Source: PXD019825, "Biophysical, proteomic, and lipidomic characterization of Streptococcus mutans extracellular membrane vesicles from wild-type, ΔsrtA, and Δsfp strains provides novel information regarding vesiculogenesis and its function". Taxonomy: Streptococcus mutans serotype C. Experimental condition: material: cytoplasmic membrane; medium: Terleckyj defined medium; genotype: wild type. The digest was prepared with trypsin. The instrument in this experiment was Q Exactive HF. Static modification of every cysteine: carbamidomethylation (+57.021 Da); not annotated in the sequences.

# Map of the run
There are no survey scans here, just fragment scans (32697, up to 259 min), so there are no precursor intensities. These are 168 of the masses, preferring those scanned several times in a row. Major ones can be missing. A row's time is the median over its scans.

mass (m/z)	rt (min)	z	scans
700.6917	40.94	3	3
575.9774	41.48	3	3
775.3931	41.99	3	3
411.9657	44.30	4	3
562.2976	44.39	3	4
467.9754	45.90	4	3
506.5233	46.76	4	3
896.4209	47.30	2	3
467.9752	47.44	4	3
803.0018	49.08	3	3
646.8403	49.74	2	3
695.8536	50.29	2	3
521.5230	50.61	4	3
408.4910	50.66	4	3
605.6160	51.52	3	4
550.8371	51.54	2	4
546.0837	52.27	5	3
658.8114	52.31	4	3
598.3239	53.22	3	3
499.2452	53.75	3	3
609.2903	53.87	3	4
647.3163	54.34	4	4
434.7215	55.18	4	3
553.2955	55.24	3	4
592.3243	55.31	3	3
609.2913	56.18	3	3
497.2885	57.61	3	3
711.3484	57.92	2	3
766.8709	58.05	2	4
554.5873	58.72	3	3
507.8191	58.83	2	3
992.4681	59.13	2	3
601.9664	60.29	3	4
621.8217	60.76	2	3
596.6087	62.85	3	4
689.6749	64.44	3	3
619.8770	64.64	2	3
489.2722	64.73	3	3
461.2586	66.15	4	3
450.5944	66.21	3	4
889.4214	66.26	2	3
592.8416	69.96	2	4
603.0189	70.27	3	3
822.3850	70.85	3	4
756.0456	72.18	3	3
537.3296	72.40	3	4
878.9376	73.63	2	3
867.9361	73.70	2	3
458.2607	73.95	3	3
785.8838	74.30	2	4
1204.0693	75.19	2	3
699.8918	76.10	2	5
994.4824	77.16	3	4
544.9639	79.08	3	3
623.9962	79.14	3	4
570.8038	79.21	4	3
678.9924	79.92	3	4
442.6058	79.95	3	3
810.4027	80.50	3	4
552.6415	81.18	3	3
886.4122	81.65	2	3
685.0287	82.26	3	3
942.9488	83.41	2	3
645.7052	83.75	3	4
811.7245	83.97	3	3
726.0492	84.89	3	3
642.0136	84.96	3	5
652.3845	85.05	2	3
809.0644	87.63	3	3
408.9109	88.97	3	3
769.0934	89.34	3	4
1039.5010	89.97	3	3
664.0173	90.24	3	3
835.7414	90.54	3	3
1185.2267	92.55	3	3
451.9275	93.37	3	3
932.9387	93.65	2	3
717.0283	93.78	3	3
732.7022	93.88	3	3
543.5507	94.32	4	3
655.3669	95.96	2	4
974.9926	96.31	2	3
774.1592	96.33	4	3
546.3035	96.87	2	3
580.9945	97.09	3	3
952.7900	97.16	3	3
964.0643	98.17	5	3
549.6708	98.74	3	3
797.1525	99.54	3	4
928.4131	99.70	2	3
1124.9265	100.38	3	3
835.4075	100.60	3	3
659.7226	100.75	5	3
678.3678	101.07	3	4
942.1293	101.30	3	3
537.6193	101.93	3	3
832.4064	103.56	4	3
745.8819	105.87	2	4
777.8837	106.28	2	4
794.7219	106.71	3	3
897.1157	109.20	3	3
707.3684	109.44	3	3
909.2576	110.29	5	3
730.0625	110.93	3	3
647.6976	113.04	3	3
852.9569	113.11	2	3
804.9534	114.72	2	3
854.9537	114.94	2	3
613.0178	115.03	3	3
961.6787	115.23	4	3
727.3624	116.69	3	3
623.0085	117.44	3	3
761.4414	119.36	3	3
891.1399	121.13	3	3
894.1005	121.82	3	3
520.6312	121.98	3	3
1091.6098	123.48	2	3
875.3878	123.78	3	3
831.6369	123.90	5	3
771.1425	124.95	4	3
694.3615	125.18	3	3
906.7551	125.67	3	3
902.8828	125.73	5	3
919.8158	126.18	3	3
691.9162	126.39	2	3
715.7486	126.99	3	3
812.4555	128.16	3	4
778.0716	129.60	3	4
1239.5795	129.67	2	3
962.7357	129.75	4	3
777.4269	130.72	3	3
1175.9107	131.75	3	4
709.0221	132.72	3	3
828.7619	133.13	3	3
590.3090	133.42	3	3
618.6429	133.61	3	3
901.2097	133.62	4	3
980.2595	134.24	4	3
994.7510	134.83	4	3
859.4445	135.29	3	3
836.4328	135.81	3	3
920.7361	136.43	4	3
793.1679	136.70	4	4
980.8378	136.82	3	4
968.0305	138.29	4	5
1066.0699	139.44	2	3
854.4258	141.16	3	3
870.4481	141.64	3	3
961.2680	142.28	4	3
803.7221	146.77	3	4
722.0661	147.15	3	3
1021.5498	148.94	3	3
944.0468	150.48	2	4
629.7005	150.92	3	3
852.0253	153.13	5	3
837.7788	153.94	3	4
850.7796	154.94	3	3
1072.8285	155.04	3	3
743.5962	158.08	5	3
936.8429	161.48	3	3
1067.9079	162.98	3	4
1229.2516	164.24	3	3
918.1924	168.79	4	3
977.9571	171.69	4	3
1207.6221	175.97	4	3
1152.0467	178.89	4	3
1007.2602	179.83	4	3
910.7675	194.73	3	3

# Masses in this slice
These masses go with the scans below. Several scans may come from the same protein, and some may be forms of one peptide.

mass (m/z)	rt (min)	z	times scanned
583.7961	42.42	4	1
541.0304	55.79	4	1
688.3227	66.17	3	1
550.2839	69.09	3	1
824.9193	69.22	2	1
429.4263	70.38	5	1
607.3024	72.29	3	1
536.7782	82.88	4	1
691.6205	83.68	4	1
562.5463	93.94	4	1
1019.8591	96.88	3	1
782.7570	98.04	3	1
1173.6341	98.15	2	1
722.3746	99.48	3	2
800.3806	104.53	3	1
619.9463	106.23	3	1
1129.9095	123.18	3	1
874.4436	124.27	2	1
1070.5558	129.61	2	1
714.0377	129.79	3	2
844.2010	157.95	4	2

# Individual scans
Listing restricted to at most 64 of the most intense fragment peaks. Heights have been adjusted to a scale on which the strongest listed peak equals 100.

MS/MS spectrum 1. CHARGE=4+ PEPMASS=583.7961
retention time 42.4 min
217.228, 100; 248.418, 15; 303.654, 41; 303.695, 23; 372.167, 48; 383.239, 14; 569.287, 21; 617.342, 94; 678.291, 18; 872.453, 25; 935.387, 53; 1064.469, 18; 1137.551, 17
Assignment: NEAGVWEVFTDLPKEGHIYK
P(correct): 45%
Could also be: -
Source protein: 1,4-alpha-glucan branching enzyme GlgB (glgB, Q8DT52), if the peptide is right
Fragment matches: [(617.342, "y5")]

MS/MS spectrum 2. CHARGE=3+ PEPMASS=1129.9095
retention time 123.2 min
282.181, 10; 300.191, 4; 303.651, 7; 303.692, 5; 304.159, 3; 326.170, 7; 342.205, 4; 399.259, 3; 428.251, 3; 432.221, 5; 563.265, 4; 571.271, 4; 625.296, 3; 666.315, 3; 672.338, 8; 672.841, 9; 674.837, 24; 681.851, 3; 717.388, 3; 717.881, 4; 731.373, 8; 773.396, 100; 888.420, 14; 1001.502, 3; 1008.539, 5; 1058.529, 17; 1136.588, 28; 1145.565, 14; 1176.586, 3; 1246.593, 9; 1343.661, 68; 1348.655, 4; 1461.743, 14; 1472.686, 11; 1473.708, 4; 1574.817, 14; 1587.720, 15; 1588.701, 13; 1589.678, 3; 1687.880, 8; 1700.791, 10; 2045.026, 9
Assignment: VSIVCALQHQPDLIILDEPTSGLDPLMQER
P(correct): 99%
Could also be: -
Source protein: ABC transporter ATP-binding protein (IGS65_002910, A0AAX1K4M4)
Fragment matches: [(282.181, "b3-H2O"), (300.191, "b3"), (304.159, "y2"), (326.170, "int(PDL)"), (399.259, "b4"), (432.221, "y3"), (563.265, "y4"), (571.271, "int(PTSGLD)"), (666.315, "b12-NH3^2"), (672.338, "y12^2"), (672.841, "y12^2 M+1"), (674.837, "b12^2"), (731.373, "b13^2"), (773.396, "y6"), (888.420, "y7"), (1001.502, "y8"), (1008.539, "b9"), (1058.529, "y9"), (1136.588, "b10"), (1145.565, "y10"), (1246.593, "y11"), (1343.661, "y12"), (1348.655, "b12"), (1461.743, "b13"), (1472.686, "y13"), (1574.817, "b14"), (1587.720, "y14"), (1700.791, "y15")]

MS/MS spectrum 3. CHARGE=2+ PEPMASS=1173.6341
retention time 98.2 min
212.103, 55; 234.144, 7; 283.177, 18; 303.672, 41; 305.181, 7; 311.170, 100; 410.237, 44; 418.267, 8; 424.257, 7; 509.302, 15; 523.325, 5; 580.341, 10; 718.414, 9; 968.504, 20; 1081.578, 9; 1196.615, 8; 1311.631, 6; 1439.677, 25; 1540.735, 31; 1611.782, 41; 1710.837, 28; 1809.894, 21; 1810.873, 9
Assignment: ILPNVVVATGADDISYSNVIASK
P(correct): 99%
Could also be: -
Source protein: Cyclic-di-AMP phosphodiesterase (IGS65_007480, A0AAX1K1C2)
Fragment matches: [(212.103, "int(PN)"), (234.144, "y2"), (305.181, "y3"), (311.170, "int(PNV)"), (410.237, "int(PNVV)"), (418.267, "y4"), (424.257, "int(LPNV)"), (509.302, "int(PNVVV)"), (580.341, "int(PNVVVA)"), (718.414, "y7"), (968.504, "y9"), (1081.578, "y10"), (1196.615, "y11"), (1311.631, "y12"), (1439.677, "y14"), (1540.735, "y15"), (1611.782, "y16"), (1710.837, "y17"), (1809.894, "y18")]

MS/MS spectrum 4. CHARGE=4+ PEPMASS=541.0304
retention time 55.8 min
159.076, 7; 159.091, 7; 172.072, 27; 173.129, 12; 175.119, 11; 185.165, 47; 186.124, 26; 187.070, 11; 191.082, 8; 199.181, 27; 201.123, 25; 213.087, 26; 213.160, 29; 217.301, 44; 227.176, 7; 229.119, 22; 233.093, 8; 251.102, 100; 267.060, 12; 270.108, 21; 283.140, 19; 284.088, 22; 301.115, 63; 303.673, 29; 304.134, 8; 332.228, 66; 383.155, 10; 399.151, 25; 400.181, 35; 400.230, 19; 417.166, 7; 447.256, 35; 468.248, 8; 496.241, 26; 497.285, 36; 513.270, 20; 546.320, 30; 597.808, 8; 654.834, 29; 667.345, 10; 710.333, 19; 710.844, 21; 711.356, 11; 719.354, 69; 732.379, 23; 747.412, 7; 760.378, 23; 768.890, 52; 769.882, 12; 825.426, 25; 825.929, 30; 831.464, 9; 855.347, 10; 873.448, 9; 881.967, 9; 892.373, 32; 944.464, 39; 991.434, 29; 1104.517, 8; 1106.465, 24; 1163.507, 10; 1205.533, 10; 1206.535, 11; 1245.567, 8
Assignment: NGEIVTVDAIHHLTHSM[Oxidation]LR picked at isotope +2
P(correct): 70%
Could also be: -
Source protein: ABC transporter ATP-binding protein (IGS65_002910, A0AAX1K4M4), if the peptide is right
Fragment matches: [(172.072, "b2"), (175.119, "y1"), (284.088, "b3-NH3"), (301.115, "b3"), (496.241, "b5-NH3"), (513.270, "b5"), (760.378, "y6")]

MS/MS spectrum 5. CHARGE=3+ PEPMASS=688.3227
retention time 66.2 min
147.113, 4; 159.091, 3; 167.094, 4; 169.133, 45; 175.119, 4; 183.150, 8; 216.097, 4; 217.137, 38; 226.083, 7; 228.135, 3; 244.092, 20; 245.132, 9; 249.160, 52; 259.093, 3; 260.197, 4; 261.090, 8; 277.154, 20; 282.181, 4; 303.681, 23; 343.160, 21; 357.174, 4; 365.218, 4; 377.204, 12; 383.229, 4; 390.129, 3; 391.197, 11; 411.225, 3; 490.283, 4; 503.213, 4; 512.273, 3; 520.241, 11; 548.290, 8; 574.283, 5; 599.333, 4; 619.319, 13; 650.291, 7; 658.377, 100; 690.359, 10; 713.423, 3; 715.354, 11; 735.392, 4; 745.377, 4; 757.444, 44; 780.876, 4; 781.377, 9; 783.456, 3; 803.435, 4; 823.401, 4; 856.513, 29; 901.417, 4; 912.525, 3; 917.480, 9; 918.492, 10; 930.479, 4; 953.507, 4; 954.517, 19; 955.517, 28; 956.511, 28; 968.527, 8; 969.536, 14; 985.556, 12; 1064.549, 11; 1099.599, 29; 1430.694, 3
Assignment: IMEEMGGGGHFNLAACQLK
P(correct): 99%
Could also be: -
Source protein: Cyclic-di-AMP phosphodiesterase (IGS65_007480, A0AAX1K1C2)
Fragment matches: [(147.113, "y1"), (217.137, "a2"), (245.132, "b2"), (260.197, "y2"), (503.213, "b4"), (548.290, "y4"), (619.319, "y5"), (690.359, "y6"), (715.354, "y14^2"), (780.876, "y15^2"), (803.435, "y7"), (901.417, "y17-NH3^2"), (917.480, "y8"), (1064.549, "y9")]
Likely also present: YLNEVVPALTEK [z=2] - b2 277.154, y3 377.204, b3 391.197, y4 490.283, b4 520.241, y6 658.377, y7 757.444, y8 856.513, y9 985.556, y10 1099.599

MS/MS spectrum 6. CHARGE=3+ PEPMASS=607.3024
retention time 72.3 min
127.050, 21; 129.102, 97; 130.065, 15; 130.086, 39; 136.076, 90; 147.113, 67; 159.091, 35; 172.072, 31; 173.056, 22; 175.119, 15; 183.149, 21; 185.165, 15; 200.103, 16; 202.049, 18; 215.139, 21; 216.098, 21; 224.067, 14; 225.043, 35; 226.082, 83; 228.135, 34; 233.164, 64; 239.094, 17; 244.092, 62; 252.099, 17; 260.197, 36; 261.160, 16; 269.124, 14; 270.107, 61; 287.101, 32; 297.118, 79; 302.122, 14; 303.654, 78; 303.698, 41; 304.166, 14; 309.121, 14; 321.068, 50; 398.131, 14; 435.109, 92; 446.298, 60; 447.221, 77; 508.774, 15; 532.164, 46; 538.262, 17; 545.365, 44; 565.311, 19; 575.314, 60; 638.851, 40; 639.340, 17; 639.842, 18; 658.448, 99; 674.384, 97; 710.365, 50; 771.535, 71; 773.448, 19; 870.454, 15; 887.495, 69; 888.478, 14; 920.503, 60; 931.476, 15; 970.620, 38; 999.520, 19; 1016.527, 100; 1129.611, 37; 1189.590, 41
Assignment: unassigned

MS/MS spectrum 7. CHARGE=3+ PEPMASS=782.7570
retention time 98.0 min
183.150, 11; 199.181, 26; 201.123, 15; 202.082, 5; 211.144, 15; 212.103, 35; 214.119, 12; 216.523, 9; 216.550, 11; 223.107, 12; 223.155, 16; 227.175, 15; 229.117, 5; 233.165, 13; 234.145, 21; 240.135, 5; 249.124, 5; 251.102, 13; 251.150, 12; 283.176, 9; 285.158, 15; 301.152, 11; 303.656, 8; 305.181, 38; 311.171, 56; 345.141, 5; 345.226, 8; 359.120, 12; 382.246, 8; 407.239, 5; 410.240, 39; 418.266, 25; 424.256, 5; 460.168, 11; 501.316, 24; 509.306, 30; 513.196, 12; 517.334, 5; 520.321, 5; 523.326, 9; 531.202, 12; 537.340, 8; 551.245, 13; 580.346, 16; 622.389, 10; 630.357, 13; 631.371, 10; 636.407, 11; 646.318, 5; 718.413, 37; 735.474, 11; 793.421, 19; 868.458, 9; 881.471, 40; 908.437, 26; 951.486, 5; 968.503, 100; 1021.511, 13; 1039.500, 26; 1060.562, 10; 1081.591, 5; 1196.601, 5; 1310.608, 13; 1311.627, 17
Same neutral mass as scan 3, in a different charge state and at about the same time. Shared peaks include scan 3's y2, y3, y4, y7, y9, y10, y11 and y12.
Assignment: ILPNVVVATGADDISYSNVIASK
P(correct): 99%
Could also be: -
Source protein: Cyclic-di-AMP phosphodiesterase (IGS65_007480, A0AAX1K1C2)
Fragment matches: [(199.181, "a2"), (201.123, "y4-NH3^2"), (227.175, "b2"), (234.145, "y2"), (301.152, "int(SNV)"), (305.181, "y3"), (311.171, "int(PNV)"), (345.141, "int(TGAD)"), (359.120, "int(GADD)"), (410.240, "int(PNVV)"), (418.266, "y4"), (424.256, "int(LPNV)"), (509.306, "int(PNVVV)"), (517.334, "y5"), (537.340, "b5"), (580.346, "int(PNVVVA)"), (631.371, "y6"), (636.407, "b6"), (718.413, "y7"), (735.474, "b7"), (881.471, "y8"), (951.486, "y9-NH3"), (968.503, "y9"), (1081.591, "y10"), (1196.601, "y11"), (1311.627, "y12")]
Likely also present: HIGVISFNLEGLHPHDVATALDYEGVAVR [z=4] - b2 251.150, y3 345.226, b4 407.239, y5 501.316, b5 520.321, y6 630.357, y7 793.421

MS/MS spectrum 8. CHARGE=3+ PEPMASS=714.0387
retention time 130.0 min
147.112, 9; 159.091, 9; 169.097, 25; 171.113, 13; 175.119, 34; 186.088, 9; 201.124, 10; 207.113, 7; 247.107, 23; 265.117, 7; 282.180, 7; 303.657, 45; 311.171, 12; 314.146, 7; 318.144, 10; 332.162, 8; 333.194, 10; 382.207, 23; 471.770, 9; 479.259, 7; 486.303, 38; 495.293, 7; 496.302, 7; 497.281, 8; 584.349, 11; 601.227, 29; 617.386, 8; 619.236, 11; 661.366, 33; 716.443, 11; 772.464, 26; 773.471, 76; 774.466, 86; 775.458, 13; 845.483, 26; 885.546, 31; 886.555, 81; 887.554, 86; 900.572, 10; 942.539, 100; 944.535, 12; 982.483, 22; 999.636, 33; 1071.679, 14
Assignment: EYENTLSFTLPALGASIWK
P(correct): 90%
Could also be: -
Source protein: 1,4-alpha-glucan branching enzyme GlgB (glgB, Q8DT52)
Fragment matches: [(147.112, "y1"), (159.091, "immonium W"), (265.117, "a2"), (282.180, "int(LPA)"), (333.194, "y2"), (471.770, "y9^2"), (619.236, "b5-H2O"), (661.366, "y6"), (845.483, "y8"), (942.539, "y9")]

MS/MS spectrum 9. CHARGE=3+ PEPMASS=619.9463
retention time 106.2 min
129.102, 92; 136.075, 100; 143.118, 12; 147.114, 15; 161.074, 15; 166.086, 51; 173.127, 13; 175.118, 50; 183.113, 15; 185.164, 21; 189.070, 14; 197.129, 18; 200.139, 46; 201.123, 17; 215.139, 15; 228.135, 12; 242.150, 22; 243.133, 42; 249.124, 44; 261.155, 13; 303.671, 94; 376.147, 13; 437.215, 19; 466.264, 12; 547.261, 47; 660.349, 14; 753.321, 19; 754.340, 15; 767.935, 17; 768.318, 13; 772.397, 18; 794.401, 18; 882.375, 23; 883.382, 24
Assignment: unknown

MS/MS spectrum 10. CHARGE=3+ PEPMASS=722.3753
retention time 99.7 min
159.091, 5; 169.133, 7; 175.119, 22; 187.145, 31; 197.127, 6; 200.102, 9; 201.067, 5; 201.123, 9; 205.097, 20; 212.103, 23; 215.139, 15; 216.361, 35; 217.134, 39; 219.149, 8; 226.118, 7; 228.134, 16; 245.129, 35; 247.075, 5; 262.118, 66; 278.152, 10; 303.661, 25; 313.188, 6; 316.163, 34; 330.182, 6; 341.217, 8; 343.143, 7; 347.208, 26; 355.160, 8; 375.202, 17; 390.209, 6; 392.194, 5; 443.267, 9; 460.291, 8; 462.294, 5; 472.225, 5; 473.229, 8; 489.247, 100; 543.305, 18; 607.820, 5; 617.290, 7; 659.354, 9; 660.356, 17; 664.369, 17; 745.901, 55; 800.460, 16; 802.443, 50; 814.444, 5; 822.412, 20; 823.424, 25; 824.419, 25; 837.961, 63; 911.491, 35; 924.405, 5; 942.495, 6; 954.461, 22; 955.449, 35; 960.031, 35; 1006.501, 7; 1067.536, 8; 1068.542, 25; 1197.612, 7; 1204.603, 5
Assignment: MDPFAIYLEERPGTGSLIR
P(correct): 99%
Could also be: -
Source protein: 1,4-alpha-glucan branching enzyme GlgB (glgB, Q8DT52)
Fragment matches: [(175.119, "y1"), (247.075, "b2"), (316.163, "int(PFA)"), (543.305, "y10^2"), (607.820, "y11^2"), (664.369, "y12^2"), (745.901, "y13^2"), (800.460, "y8"), (802.443, "y14^2"), (837.961, "y15^2"), (911.491, "y16^2"), (960.031, "y17^2"), (1197.612, "y11-NH3")]
Likely also present: FGGLLMYGIPNMK [z=2] - b2 205.097, b3 262.118, y2 278.152, b4 375.202, y3 392.194, y4 489.247, y6 659.354, y7 822.412

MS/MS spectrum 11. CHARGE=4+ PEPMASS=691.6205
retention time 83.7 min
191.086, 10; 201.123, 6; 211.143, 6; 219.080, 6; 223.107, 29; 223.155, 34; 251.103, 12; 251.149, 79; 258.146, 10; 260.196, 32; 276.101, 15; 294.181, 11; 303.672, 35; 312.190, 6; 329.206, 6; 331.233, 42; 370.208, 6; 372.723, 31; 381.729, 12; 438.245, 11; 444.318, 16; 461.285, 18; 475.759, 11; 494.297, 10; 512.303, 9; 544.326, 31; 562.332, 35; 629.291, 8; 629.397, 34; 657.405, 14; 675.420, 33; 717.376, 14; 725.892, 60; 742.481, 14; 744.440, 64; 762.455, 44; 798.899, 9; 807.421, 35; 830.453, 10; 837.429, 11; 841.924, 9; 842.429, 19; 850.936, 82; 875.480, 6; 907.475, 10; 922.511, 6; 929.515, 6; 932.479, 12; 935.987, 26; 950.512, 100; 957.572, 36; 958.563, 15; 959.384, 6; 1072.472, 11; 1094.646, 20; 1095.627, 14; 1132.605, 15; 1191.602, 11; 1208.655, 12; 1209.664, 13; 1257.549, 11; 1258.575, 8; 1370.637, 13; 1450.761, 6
Assignment: HLPLTLSMGISYGNANHSQIGQIALK
P(correct): 99%
Could also be: -
Source protein: Cyclic-di-AMP phosphodiesterase (IGS65_007480, A0AAX1K1C2)
Fragment matches: [(191.086, "int(SM-CO)"), (201.123, "int(LS)"), (211.143, "int(LP)"), (219.080, "int(SM)"), (223.107, "int(SY-CO)"), (223.155, "a2"), (251.103, "int(SY)"), (251.149, "b2"), (258.146, "int(GIS)"), (260.196, "y2"), (276.101, "int(SMG)"), (294.181, "int(PLT-H2O)"), (312.190, "int(PLT)"), (329.206, "b6-H2O^2"), (331.233, "y3"), (370.208, "int(GQIA)"), (372.723, "b7-H2O^2"), (381.729, "b7^2"), (438.245, "b8-H2O^2"), (444.318, "y4"), (461.285, "b4"), (475.759, "b9^2"), (512.303, "int(PLTLS)"), (544.326, "b5-H2O"), (562.332, "b5"), (629.397, "y6"), (657.405, "b6-H2O"), (675.420, "b6"), (717.376, "y14-NH3^2"), (725.892, "y14^2"), (742.481, "y7"), (744.440, "b7-H2O"), (762.455, "b7"), (798.899, "y15-NH3^2"), (807.421, "y15^2"), (841.924, "y16-H2O^2"), (842.429, "y16-NH3^2"), (850.936, "y16^2"), (875.480, "b8-H2O"), (907.475, "y17^2"), (922.511, "a9"), (935.987, "y18^2"), (950.512, "b9"), (957.572, "y9"), (1132.605, "b11-H2O"), (1450.761, "y14")]

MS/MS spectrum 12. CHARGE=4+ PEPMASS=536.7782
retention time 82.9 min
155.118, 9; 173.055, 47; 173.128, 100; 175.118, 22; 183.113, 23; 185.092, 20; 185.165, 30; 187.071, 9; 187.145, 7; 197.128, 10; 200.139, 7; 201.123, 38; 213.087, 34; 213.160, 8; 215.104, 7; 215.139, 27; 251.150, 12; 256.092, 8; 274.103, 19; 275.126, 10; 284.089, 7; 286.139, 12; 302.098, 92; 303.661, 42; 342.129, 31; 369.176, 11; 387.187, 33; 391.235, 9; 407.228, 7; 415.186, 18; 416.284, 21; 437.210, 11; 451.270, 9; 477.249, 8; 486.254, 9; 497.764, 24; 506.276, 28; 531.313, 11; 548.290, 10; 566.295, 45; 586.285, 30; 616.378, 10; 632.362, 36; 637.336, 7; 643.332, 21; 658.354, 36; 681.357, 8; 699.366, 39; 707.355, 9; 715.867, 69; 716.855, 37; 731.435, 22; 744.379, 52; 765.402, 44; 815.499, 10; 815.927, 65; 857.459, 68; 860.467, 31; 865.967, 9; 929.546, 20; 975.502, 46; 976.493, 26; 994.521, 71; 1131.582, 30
Assignment: N[Deamidated]GEIVTVDAIHHLTHSMLR
P(correct): 95%
Could also be: -
Source protein: ABC transporter ATP-binding protein (IGS65_002910, A0AAX1K4M4)
Fragment matches: [(173.055, "b2"), (173.128, "int(VT-CO)"), (175.118, "y1"), (183.113, "int(VT-H2O)"), (185.165, "int(IV-CO)"), (187.071, "int(GE)"), (187.145, "int(LT-CO)"), (197.128, "int(LT-H2O)"), (201.123, "int(VT)"), (213.160, "int(IV)"), (215.104, "int(VD)"), (215.139, "int(LT)"), (251.150, "int(IH)"), (274.103, "a3"), (275.126, "int(HH)"), (284.089, "b3-H2O"), (286.139, "int(VDA)"), (302.098, "b3"), (387.187, "int(TVDA)"), (437.210, "int(DAIH)"), (497.764, "y8^2"), (506.276, "y4"), (566.295, "y9^2"), (643.332, "y5"), (658.354, "y11^2"), (707.355, "y12-NH3^2"), (715.867, "y12^2"), (744.379, "y6"), (765.402, "y13^2"), (815.927, "y14^2"), (857.459, "y7"), (976.493, "b18-H2O^2"), (994.521, "y8"), (1131.582, "y9")]

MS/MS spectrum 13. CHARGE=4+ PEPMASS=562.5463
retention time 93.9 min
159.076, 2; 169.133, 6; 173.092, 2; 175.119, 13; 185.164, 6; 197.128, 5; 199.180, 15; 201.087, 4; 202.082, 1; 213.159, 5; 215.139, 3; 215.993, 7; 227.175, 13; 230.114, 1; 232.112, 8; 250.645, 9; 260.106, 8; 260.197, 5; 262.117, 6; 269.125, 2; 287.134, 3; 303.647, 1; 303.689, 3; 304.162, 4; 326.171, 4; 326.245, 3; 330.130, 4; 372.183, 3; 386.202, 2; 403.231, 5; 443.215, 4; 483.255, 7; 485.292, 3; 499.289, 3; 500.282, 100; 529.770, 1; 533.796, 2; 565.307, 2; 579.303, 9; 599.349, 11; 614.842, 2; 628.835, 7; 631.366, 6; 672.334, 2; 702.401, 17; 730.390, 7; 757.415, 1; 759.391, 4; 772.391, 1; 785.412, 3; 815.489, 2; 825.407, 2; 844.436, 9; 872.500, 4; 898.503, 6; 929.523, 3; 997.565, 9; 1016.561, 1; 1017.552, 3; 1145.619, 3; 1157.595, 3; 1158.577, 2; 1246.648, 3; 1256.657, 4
Assignment: KNEKGDLLVCVFNMVPVER
P(correct): 99%
Could also be: -
Source protein: 1,4-alpha-glucan branching enzyme GlgB (glgB, Q8DT52)
Fragment matches: [(169.133, "int(VP-CO)"), (175.119, "y1"), (185.164, "int(LV-CO)"), (197.128, "int(VP)"), (213.159, "int(LV)"), (232.112, "int(VC-CO)"), (250.645, "b4^2"), (260.106, "int(VC)"), (262.117, "int(FN)"), (287.134, "y2-NH3"), (304.162, "y2"), (326.171, "int(PVE)"), (372.183, "b3"), (386.202, "y3-NH3"), (403.231, "y3"), (483.255, "b4-NH3"), (499.289, "b9^2"), (500.282, "b4"), (579.303, "b10^2"), (599.349, "y5"), (628.835, "b11^2"), (672.334, "b6"), (730.390, "y6"), (757.415, "a7"), (759.391, "b13^2"), (785.412, "b7"), (844.436, "y7"), (898.503, "b8"), (997.565, "b9"), (1157.595, "b10"), (1256.657, "b11")]
Likely also present: IIVITGASGGLAEEIIK [z=3] - b2 227.175, y2 260.197, b3 326.245, y5 631.366, y6 702.401, y7 815.489, y9 929.523, y10 1016.561

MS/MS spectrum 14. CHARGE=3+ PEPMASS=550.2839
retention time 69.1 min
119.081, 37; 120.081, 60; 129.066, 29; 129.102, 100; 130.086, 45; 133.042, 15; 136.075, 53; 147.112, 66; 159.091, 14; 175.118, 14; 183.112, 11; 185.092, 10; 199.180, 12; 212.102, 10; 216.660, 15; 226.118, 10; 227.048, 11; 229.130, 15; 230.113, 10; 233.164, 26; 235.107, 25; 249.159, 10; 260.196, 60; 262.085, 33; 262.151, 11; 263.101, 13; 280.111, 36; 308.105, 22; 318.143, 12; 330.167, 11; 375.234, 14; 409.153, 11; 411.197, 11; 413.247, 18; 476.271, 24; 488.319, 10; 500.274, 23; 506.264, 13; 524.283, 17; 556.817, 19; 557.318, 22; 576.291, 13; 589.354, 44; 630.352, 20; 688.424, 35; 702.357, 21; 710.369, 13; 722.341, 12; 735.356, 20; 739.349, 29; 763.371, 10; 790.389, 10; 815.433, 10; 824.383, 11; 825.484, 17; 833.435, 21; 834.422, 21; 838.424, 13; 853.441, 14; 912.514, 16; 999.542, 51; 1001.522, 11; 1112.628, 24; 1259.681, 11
Assignment: GATCFLSSHVLSEIK
P(correct): 99%
Could also be: -
Source protein: ABC transporter ATP-binding protein (IGS65_002910, A0AAX1K4M4)
Fragment matches: [(120.081, "immonium F"), (129.066, "b2"), (129.102, "y1-H2O"), (130.086, "y1-NH3"), (133.042, "immonium C(cam)"), (147.112, "y1"), (212.102, "b3-H2O"), (230.113, "b3"), (260.196, "y2"), (262.085, "int(TC)"), (280.111, "int(CF-CO)"), (308.105, "int(CF)"), (330.167, "int(LSE)"), (409.153, "int(TCF)"), (411.197, "int(SSHV)"), (413.247, "y7^2"), (476.271, "y4"), (500.274, "y9^2"), (556.817, "y10^2"), (557.318, "y10^2 M+1"), (589.354, "y5"), (630.352, "y11^2"), (688.424, "y6"), (710.369, "y12^2"), (825.484, "y7"), (912.514, "y8"), (999.542, "y9"), (1112.628, "y10")]

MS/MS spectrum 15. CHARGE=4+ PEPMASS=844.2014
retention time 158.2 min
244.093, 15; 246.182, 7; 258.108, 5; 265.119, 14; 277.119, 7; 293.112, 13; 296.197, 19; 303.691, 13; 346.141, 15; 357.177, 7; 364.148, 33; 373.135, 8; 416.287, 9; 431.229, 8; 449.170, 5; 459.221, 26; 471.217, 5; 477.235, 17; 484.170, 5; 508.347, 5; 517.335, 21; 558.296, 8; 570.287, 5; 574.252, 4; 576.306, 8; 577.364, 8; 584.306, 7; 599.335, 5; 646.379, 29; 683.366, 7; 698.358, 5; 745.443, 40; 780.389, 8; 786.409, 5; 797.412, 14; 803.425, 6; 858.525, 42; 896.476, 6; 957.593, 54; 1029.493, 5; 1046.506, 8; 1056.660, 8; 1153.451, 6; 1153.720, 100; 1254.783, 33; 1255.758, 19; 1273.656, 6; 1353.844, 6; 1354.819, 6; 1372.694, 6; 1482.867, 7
Assignment: EYALVNLDQLNVFEDGAEVTPVVLVETGIVK
P(correct): 99%
Could also be: -
Source protein: Large ribosomal subunit protein uL15 (rplO, Q8DS31)
Fragment matches: [(244.093, "int(DQ)"), (246.182, "y2"), (258.108, "int(GAE)"), (265.119, "a2"), (277.119, "int(FE)"), (293.112, "b2"), (296.197, "int(PVV)"), (346.141, "b3-H2O"), (357.177, "int(LDQ)"), (364.148, "b3"), (373.135, "int(EDGA)"), (416.287, "y4"), (449.170, "int(FEDG)"), (459.221, "b4-H2O"), (471.217, "int(NLDQ)"), (477.235, "b4"), (508.347, "int(PVVLV)"), (517.335, "y5"), (558.296, "b5-H2O"), (576.306, "b5"), (577.364, "y11^2"), (646.379, "y6"), (745.443, "y7"), (786.409, "b7-NH3"), (803.425, "b7"), (858.525, "y8"), (957.593, "y9"), (1029.493, "b9-NH3"), (1046.506, "b9"), (1056.660, "y10"), (1153.720, "y11"), (1254.783, "y12"), (1273.656, "b11"), (1353.844, "y13"), (1372.694, "b12"), (1482.867, "y14")]

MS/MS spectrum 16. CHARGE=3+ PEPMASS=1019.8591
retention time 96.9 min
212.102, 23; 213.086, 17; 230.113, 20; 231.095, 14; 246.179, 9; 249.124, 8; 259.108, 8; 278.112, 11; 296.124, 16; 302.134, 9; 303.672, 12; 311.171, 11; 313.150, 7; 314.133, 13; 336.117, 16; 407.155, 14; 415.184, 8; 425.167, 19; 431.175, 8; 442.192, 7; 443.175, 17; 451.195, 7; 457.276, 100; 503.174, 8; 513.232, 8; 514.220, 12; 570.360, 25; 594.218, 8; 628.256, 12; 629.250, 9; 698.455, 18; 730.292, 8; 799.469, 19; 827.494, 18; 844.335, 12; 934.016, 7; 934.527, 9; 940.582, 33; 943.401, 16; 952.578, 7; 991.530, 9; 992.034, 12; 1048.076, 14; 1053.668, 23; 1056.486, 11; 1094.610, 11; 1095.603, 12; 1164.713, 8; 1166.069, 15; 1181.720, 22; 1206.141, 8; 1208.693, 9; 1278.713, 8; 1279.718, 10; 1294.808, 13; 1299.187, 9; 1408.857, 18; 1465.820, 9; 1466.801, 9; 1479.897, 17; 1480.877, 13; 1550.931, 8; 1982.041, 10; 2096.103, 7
Assignment: no reliable match
Seems to contain ions of: QTTEADTDVIDDSNAANLQILEKLPNVK [z=3] - b2 230.113, y2 246.179, y4 457.276, y5 570.360, y6 698.455, y7 827.494, y8 940.582, y9 1053.668, y10 1181.720, y11 1294.808, y12 1408.857, y13 1479.897, y14 1550.931

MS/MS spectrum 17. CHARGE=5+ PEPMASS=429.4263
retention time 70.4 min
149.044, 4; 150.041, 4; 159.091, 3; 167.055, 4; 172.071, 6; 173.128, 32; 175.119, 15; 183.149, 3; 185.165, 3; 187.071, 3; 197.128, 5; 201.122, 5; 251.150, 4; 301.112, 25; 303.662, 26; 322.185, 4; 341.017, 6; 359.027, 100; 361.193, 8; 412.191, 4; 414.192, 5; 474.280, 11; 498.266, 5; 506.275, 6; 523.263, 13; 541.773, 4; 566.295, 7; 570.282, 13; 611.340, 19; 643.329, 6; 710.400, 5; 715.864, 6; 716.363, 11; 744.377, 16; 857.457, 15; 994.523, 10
Against scan 12, the neutral mass is about 0.99 Da lighter. Recurring here: scan 12's y1, y4, y5, y6, y7, y8, y9^2 and y12^2. Shifted by that mass: scan 12's b2 to 172.071, b3 to 301.112.
Assignment: NGEIVTVDAIHHLTHSMLR
P(correct): 99%
Could also be: -
Source protein: ABC transporter ATP-binding protein (IGS65_002910, A0AAX1K4M4)
Fragment matches: [(172.071, "b2"), (175.119, "y1"), (301.112, "b3"), (322.185, "int(AIH)"), (414.192, "b4"), (506.275, "y4"), (566.295, "y9^2"), (643.329, "y5"), (715.864, "y12^2"), (744.377, "y6"), (857.457, "y7"), (994.523, "y8")]

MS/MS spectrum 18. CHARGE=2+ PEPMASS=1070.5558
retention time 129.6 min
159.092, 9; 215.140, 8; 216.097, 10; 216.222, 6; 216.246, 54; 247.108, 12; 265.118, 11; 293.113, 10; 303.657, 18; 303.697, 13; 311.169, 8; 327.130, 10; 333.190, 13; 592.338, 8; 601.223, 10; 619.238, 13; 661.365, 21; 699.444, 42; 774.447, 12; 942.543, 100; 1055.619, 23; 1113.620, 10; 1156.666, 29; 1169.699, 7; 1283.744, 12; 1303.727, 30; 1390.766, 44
Same neutral mass as scan 8, in a different charge state and at about the same time. Recurring here: that scan's y2, y6 and y9.
Assignment: EYENTLSFTLPALGASIWK
P(correct): 99%
Could also be: -
Source protein: 1,4-alpha-glucan branching enzyme GlgB (glgB, Q8DT52)
Fragment matches: [(159.092, "immonium W"), (215.140, "int(TL)"), (216.097, "int(NT)"), (265.118, "a2"), (293.113, "b2"), (333.190, "y2"), (619.238, "b5-H2O"), (661.365, "y6"), (774.447, "y7"), (942.543, "y9"), (1055.619, "y10"), (1156.666, "y11"), (1303.727, "y12"), (1390.766, "y13")]

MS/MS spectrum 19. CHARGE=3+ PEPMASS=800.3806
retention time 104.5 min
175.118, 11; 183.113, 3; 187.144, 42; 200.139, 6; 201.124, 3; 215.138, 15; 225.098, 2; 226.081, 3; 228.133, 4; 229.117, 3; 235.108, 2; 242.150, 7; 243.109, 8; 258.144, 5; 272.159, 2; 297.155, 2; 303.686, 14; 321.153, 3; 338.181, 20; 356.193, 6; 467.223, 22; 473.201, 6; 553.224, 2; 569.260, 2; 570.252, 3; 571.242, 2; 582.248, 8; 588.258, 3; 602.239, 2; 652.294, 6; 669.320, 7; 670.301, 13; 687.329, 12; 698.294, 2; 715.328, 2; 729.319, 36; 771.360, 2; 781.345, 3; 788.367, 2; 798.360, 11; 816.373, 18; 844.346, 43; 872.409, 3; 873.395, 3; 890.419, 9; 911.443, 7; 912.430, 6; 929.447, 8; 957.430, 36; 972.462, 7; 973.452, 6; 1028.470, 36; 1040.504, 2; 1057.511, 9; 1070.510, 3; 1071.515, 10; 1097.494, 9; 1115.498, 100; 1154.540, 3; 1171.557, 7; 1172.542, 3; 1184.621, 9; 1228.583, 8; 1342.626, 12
Assignment: TLGSDNVEIQNISALDFDEYR
P(correct): 99%
Could also be: -
Source protein: Cyclic-di-AMP phosphodiesterase (IGS65_007480, A0AAX1K1C2)
Fragment matches: [(175.118, "y1"), (183.113, "int(IS-H2O)"), (187.144, "a2"), (200.139, "int(NI-CO)"), (201.124, "int(IS)"), (215.138, "b2"), (228.133, "int(NI)"), (229.117, "int(VE)"), (242.150, "int(IQ)"), (243.109, "int(QN)"), (258.144, "int(LGS)"), (272.159, "b3"), (321.153, "y2-NH3"), (338.181, "y2"), (356.193, "int(IQN)"), (467.223, "y3"), (570.252, "b6-H2O"), (582.248, "y4"), (588.258, "b6"), (669.320, "b7-H2O"), (670.301, "b7-NH3"), (687.329, "b7"), (729.319, "y5"), (798.360, "b8-H2O"), (816.373, "b8"), (844.346, "y6"), (911.443, "b9-H2O"), (912.430, "b9-NH3"), (929.447, "b9"), (957.430, "y7"), (1028.470, "y8"), (1057.511, "b10"), (1097.494, "y9-H2O"), (1115.498, "y9"), (1154.540, "b11-NH3"), (1171.557, "b11"), (1228.583, "y10"), (1342.626, "y11")]

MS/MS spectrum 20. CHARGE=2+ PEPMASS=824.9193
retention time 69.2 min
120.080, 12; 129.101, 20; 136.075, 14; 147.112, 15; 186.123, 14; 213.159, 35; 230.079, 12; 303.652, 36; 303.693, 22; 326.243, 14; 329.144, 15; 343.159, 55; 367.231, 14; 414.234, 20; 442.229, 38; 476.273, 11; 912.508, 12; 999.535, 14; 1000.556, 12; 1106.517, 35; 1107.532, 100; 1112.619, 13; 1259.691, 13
The same neutral mass as scan 14, in a different charge state and at about the same time. Recurring here: scan 14's y1, y4, y8, y9 and y10.
Assignment: GATCFLSSHVLSEIK
P(correct): 90%
Could also be: -
Source protein: ABC transporter ATP-binding protein (IGS65_002910, A0AAX1K4M4)
Fragment matches: [(120.080, "immonium F"), (129.101, "y1-H2O"), (147.112, "y1"), (476.273, "y4"), (912.508, "y8"), (999.535, "y9"), (1112.619, "y10"), (1259.691, "y11")]

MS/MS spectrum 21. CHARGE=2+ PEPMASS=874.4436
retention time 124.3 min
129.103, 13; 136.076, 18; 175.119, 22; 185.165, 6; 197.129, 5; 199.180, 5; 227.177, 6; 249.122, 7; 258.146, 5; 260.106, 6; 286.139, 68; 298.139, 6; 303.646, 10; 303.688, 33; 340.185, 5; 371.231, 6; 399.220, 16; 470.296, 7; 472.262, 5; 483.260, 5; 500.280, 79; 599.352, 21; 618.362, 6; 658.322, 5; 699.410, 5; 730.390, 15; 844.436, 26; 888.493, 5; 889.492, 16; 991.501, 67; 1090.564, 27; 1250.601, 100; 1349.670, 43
Compared with scan 13, this peptide measures about 499.28 Da lighter. The peaks in common include that scan's y1, y5, y6 and y7. Shifted by that mass: that scan's b8 to 399.220 (b4 here), b10 to 658.322 (b6 here).
Assignment: GDLLVCVFNMVPVER
P(correct): 99%
Could also be: -
Source protein: 1,4-alpha-glucan branching enzyme GlgB (glgB, Q8DT52)
Fragment matches: [(175.119, "y1"), (197.129, "int(VP)"), (199.180, "int(LL-CO)"), (227.177, "int(LL)"), (258.146, "a3"), (260.106, "int(VC)"), (286.139, "b3"), (371.231, "a4"), (399.220, "b4"), (483.260, "y4-NH3"), (500.280, "y4"), (599.352, "y5"), (658.322, "b6"), (730.390, "y6"), (844.436, "y7"), (991.501, "y8"), (1090.564, "y9"), (1250.601, "y10"), (1349.670, "y11")]

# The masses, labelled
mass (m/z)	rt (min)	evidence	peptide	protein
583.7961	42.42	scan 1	NEAGVWEVFTDLPKEGHIYK (only a guess)	glgB, if the peptide is right
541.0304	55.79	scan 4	NGEIVTVDAIHHLTHSM[Oxidation]LR picked at isotope +2 (uncertain)	ABC transporter ATP-binding protein (A0AAX1K4M4), if the peptide is right
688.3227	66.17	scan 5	IMEEMGGGGHFNLAACQLK	Cyclic-di-AMP phosphodiesterase (A0AAX1K1C2)
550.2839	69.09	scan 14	GATCFLSSHVLSEIK	ABC transporter ATP-binding protein (A0AAX1K4M4)
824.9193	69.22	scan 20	GATCFLSSHVLSEIK	ABC transporter ATP-binding protein (A0AAX1K4M4)
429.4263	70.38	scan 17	NGEIVTVDAIHHLTHSMLR	ABC transporter ATP-binding protein (A0AAX1K4M4)
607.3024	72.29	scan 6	unlabelled	-
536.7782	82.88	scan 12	N[Deamidated]GEIVTVDAIHHLTHSMLR	ABC transporter ATP-binding protein (A0AAX1K4M4)
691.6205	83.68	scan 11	HLPLTLSMGISYGNANHSQIGQIALK	Cyclic-di-AMP phosphodiesterase (A0AAX1K1C2)
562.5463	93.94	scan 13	KNEKGDLLVCVFNMVPVER	glgB
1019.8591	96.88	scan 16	unlabelled	-
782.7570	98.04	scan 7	ILPNVVVATGADDISYSNVIASK	Cyclic-di-AMP phosphodiesterase (A0AAX1K1C2)
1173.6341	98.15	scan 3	ILPNVVVATGADDISYSNVIASK	Cyclic-di-AMP phosphodiesterase (A0AAX1K1C2)
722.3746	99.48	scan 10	MDPFAIYLEERPGTGSLIR	glgB
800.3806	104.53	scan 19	TLGSDNVEIQNISALDFDEYR	Cyclic-di-AMP phosphodiesterase (A0AAX1K1C2)
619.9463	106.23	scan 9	unlabelled	-
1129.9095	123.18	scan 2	VSIVCALQHQPDLIILDEPTSGLDPLMQER	ABC transporter ATP-binding protein (A0AAX1K4M4)
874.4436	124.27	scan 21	GDLLVCVFNMVPVER	glgB
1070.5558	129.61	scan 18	EYENTLSFTLPALGASIWK	glgB
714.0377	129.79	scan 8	EYENTLSFTLPALGASIWK	glgB
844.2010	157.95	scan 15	EYALVNLDQLNVFEDGAEVTPVVLVETGIVK	rplO

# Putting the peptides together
- Scans 2, 12, 14, 17 and 20: 3 peptides of ABC transporter ATP-binding protein (IGS65_002910, A0AAX1K4M4). These scans cover residues 143-172, 184-198 and 209-227 of its 286 residues. Scan 4 may belong here too.
- Scans 3, 5, 7, 11 and 19: 4 peptides of Cyclic-di-AMP phosphodiesterase (IGS65_007480, A0AAX1K1C2). These scans cover residues 257-282, 520-540, 552-574 and 614-632 of its 657 residues.
- Scans 8, 10, 13, 18 and 21: 4 peptides of 1,4-alpha-glucan branching enzyme GlgB (glgB, Q8DT52). These scans cover residues 99-117, 541-559 and 603-621 of its 628 residues. Scan 1 may belong here too.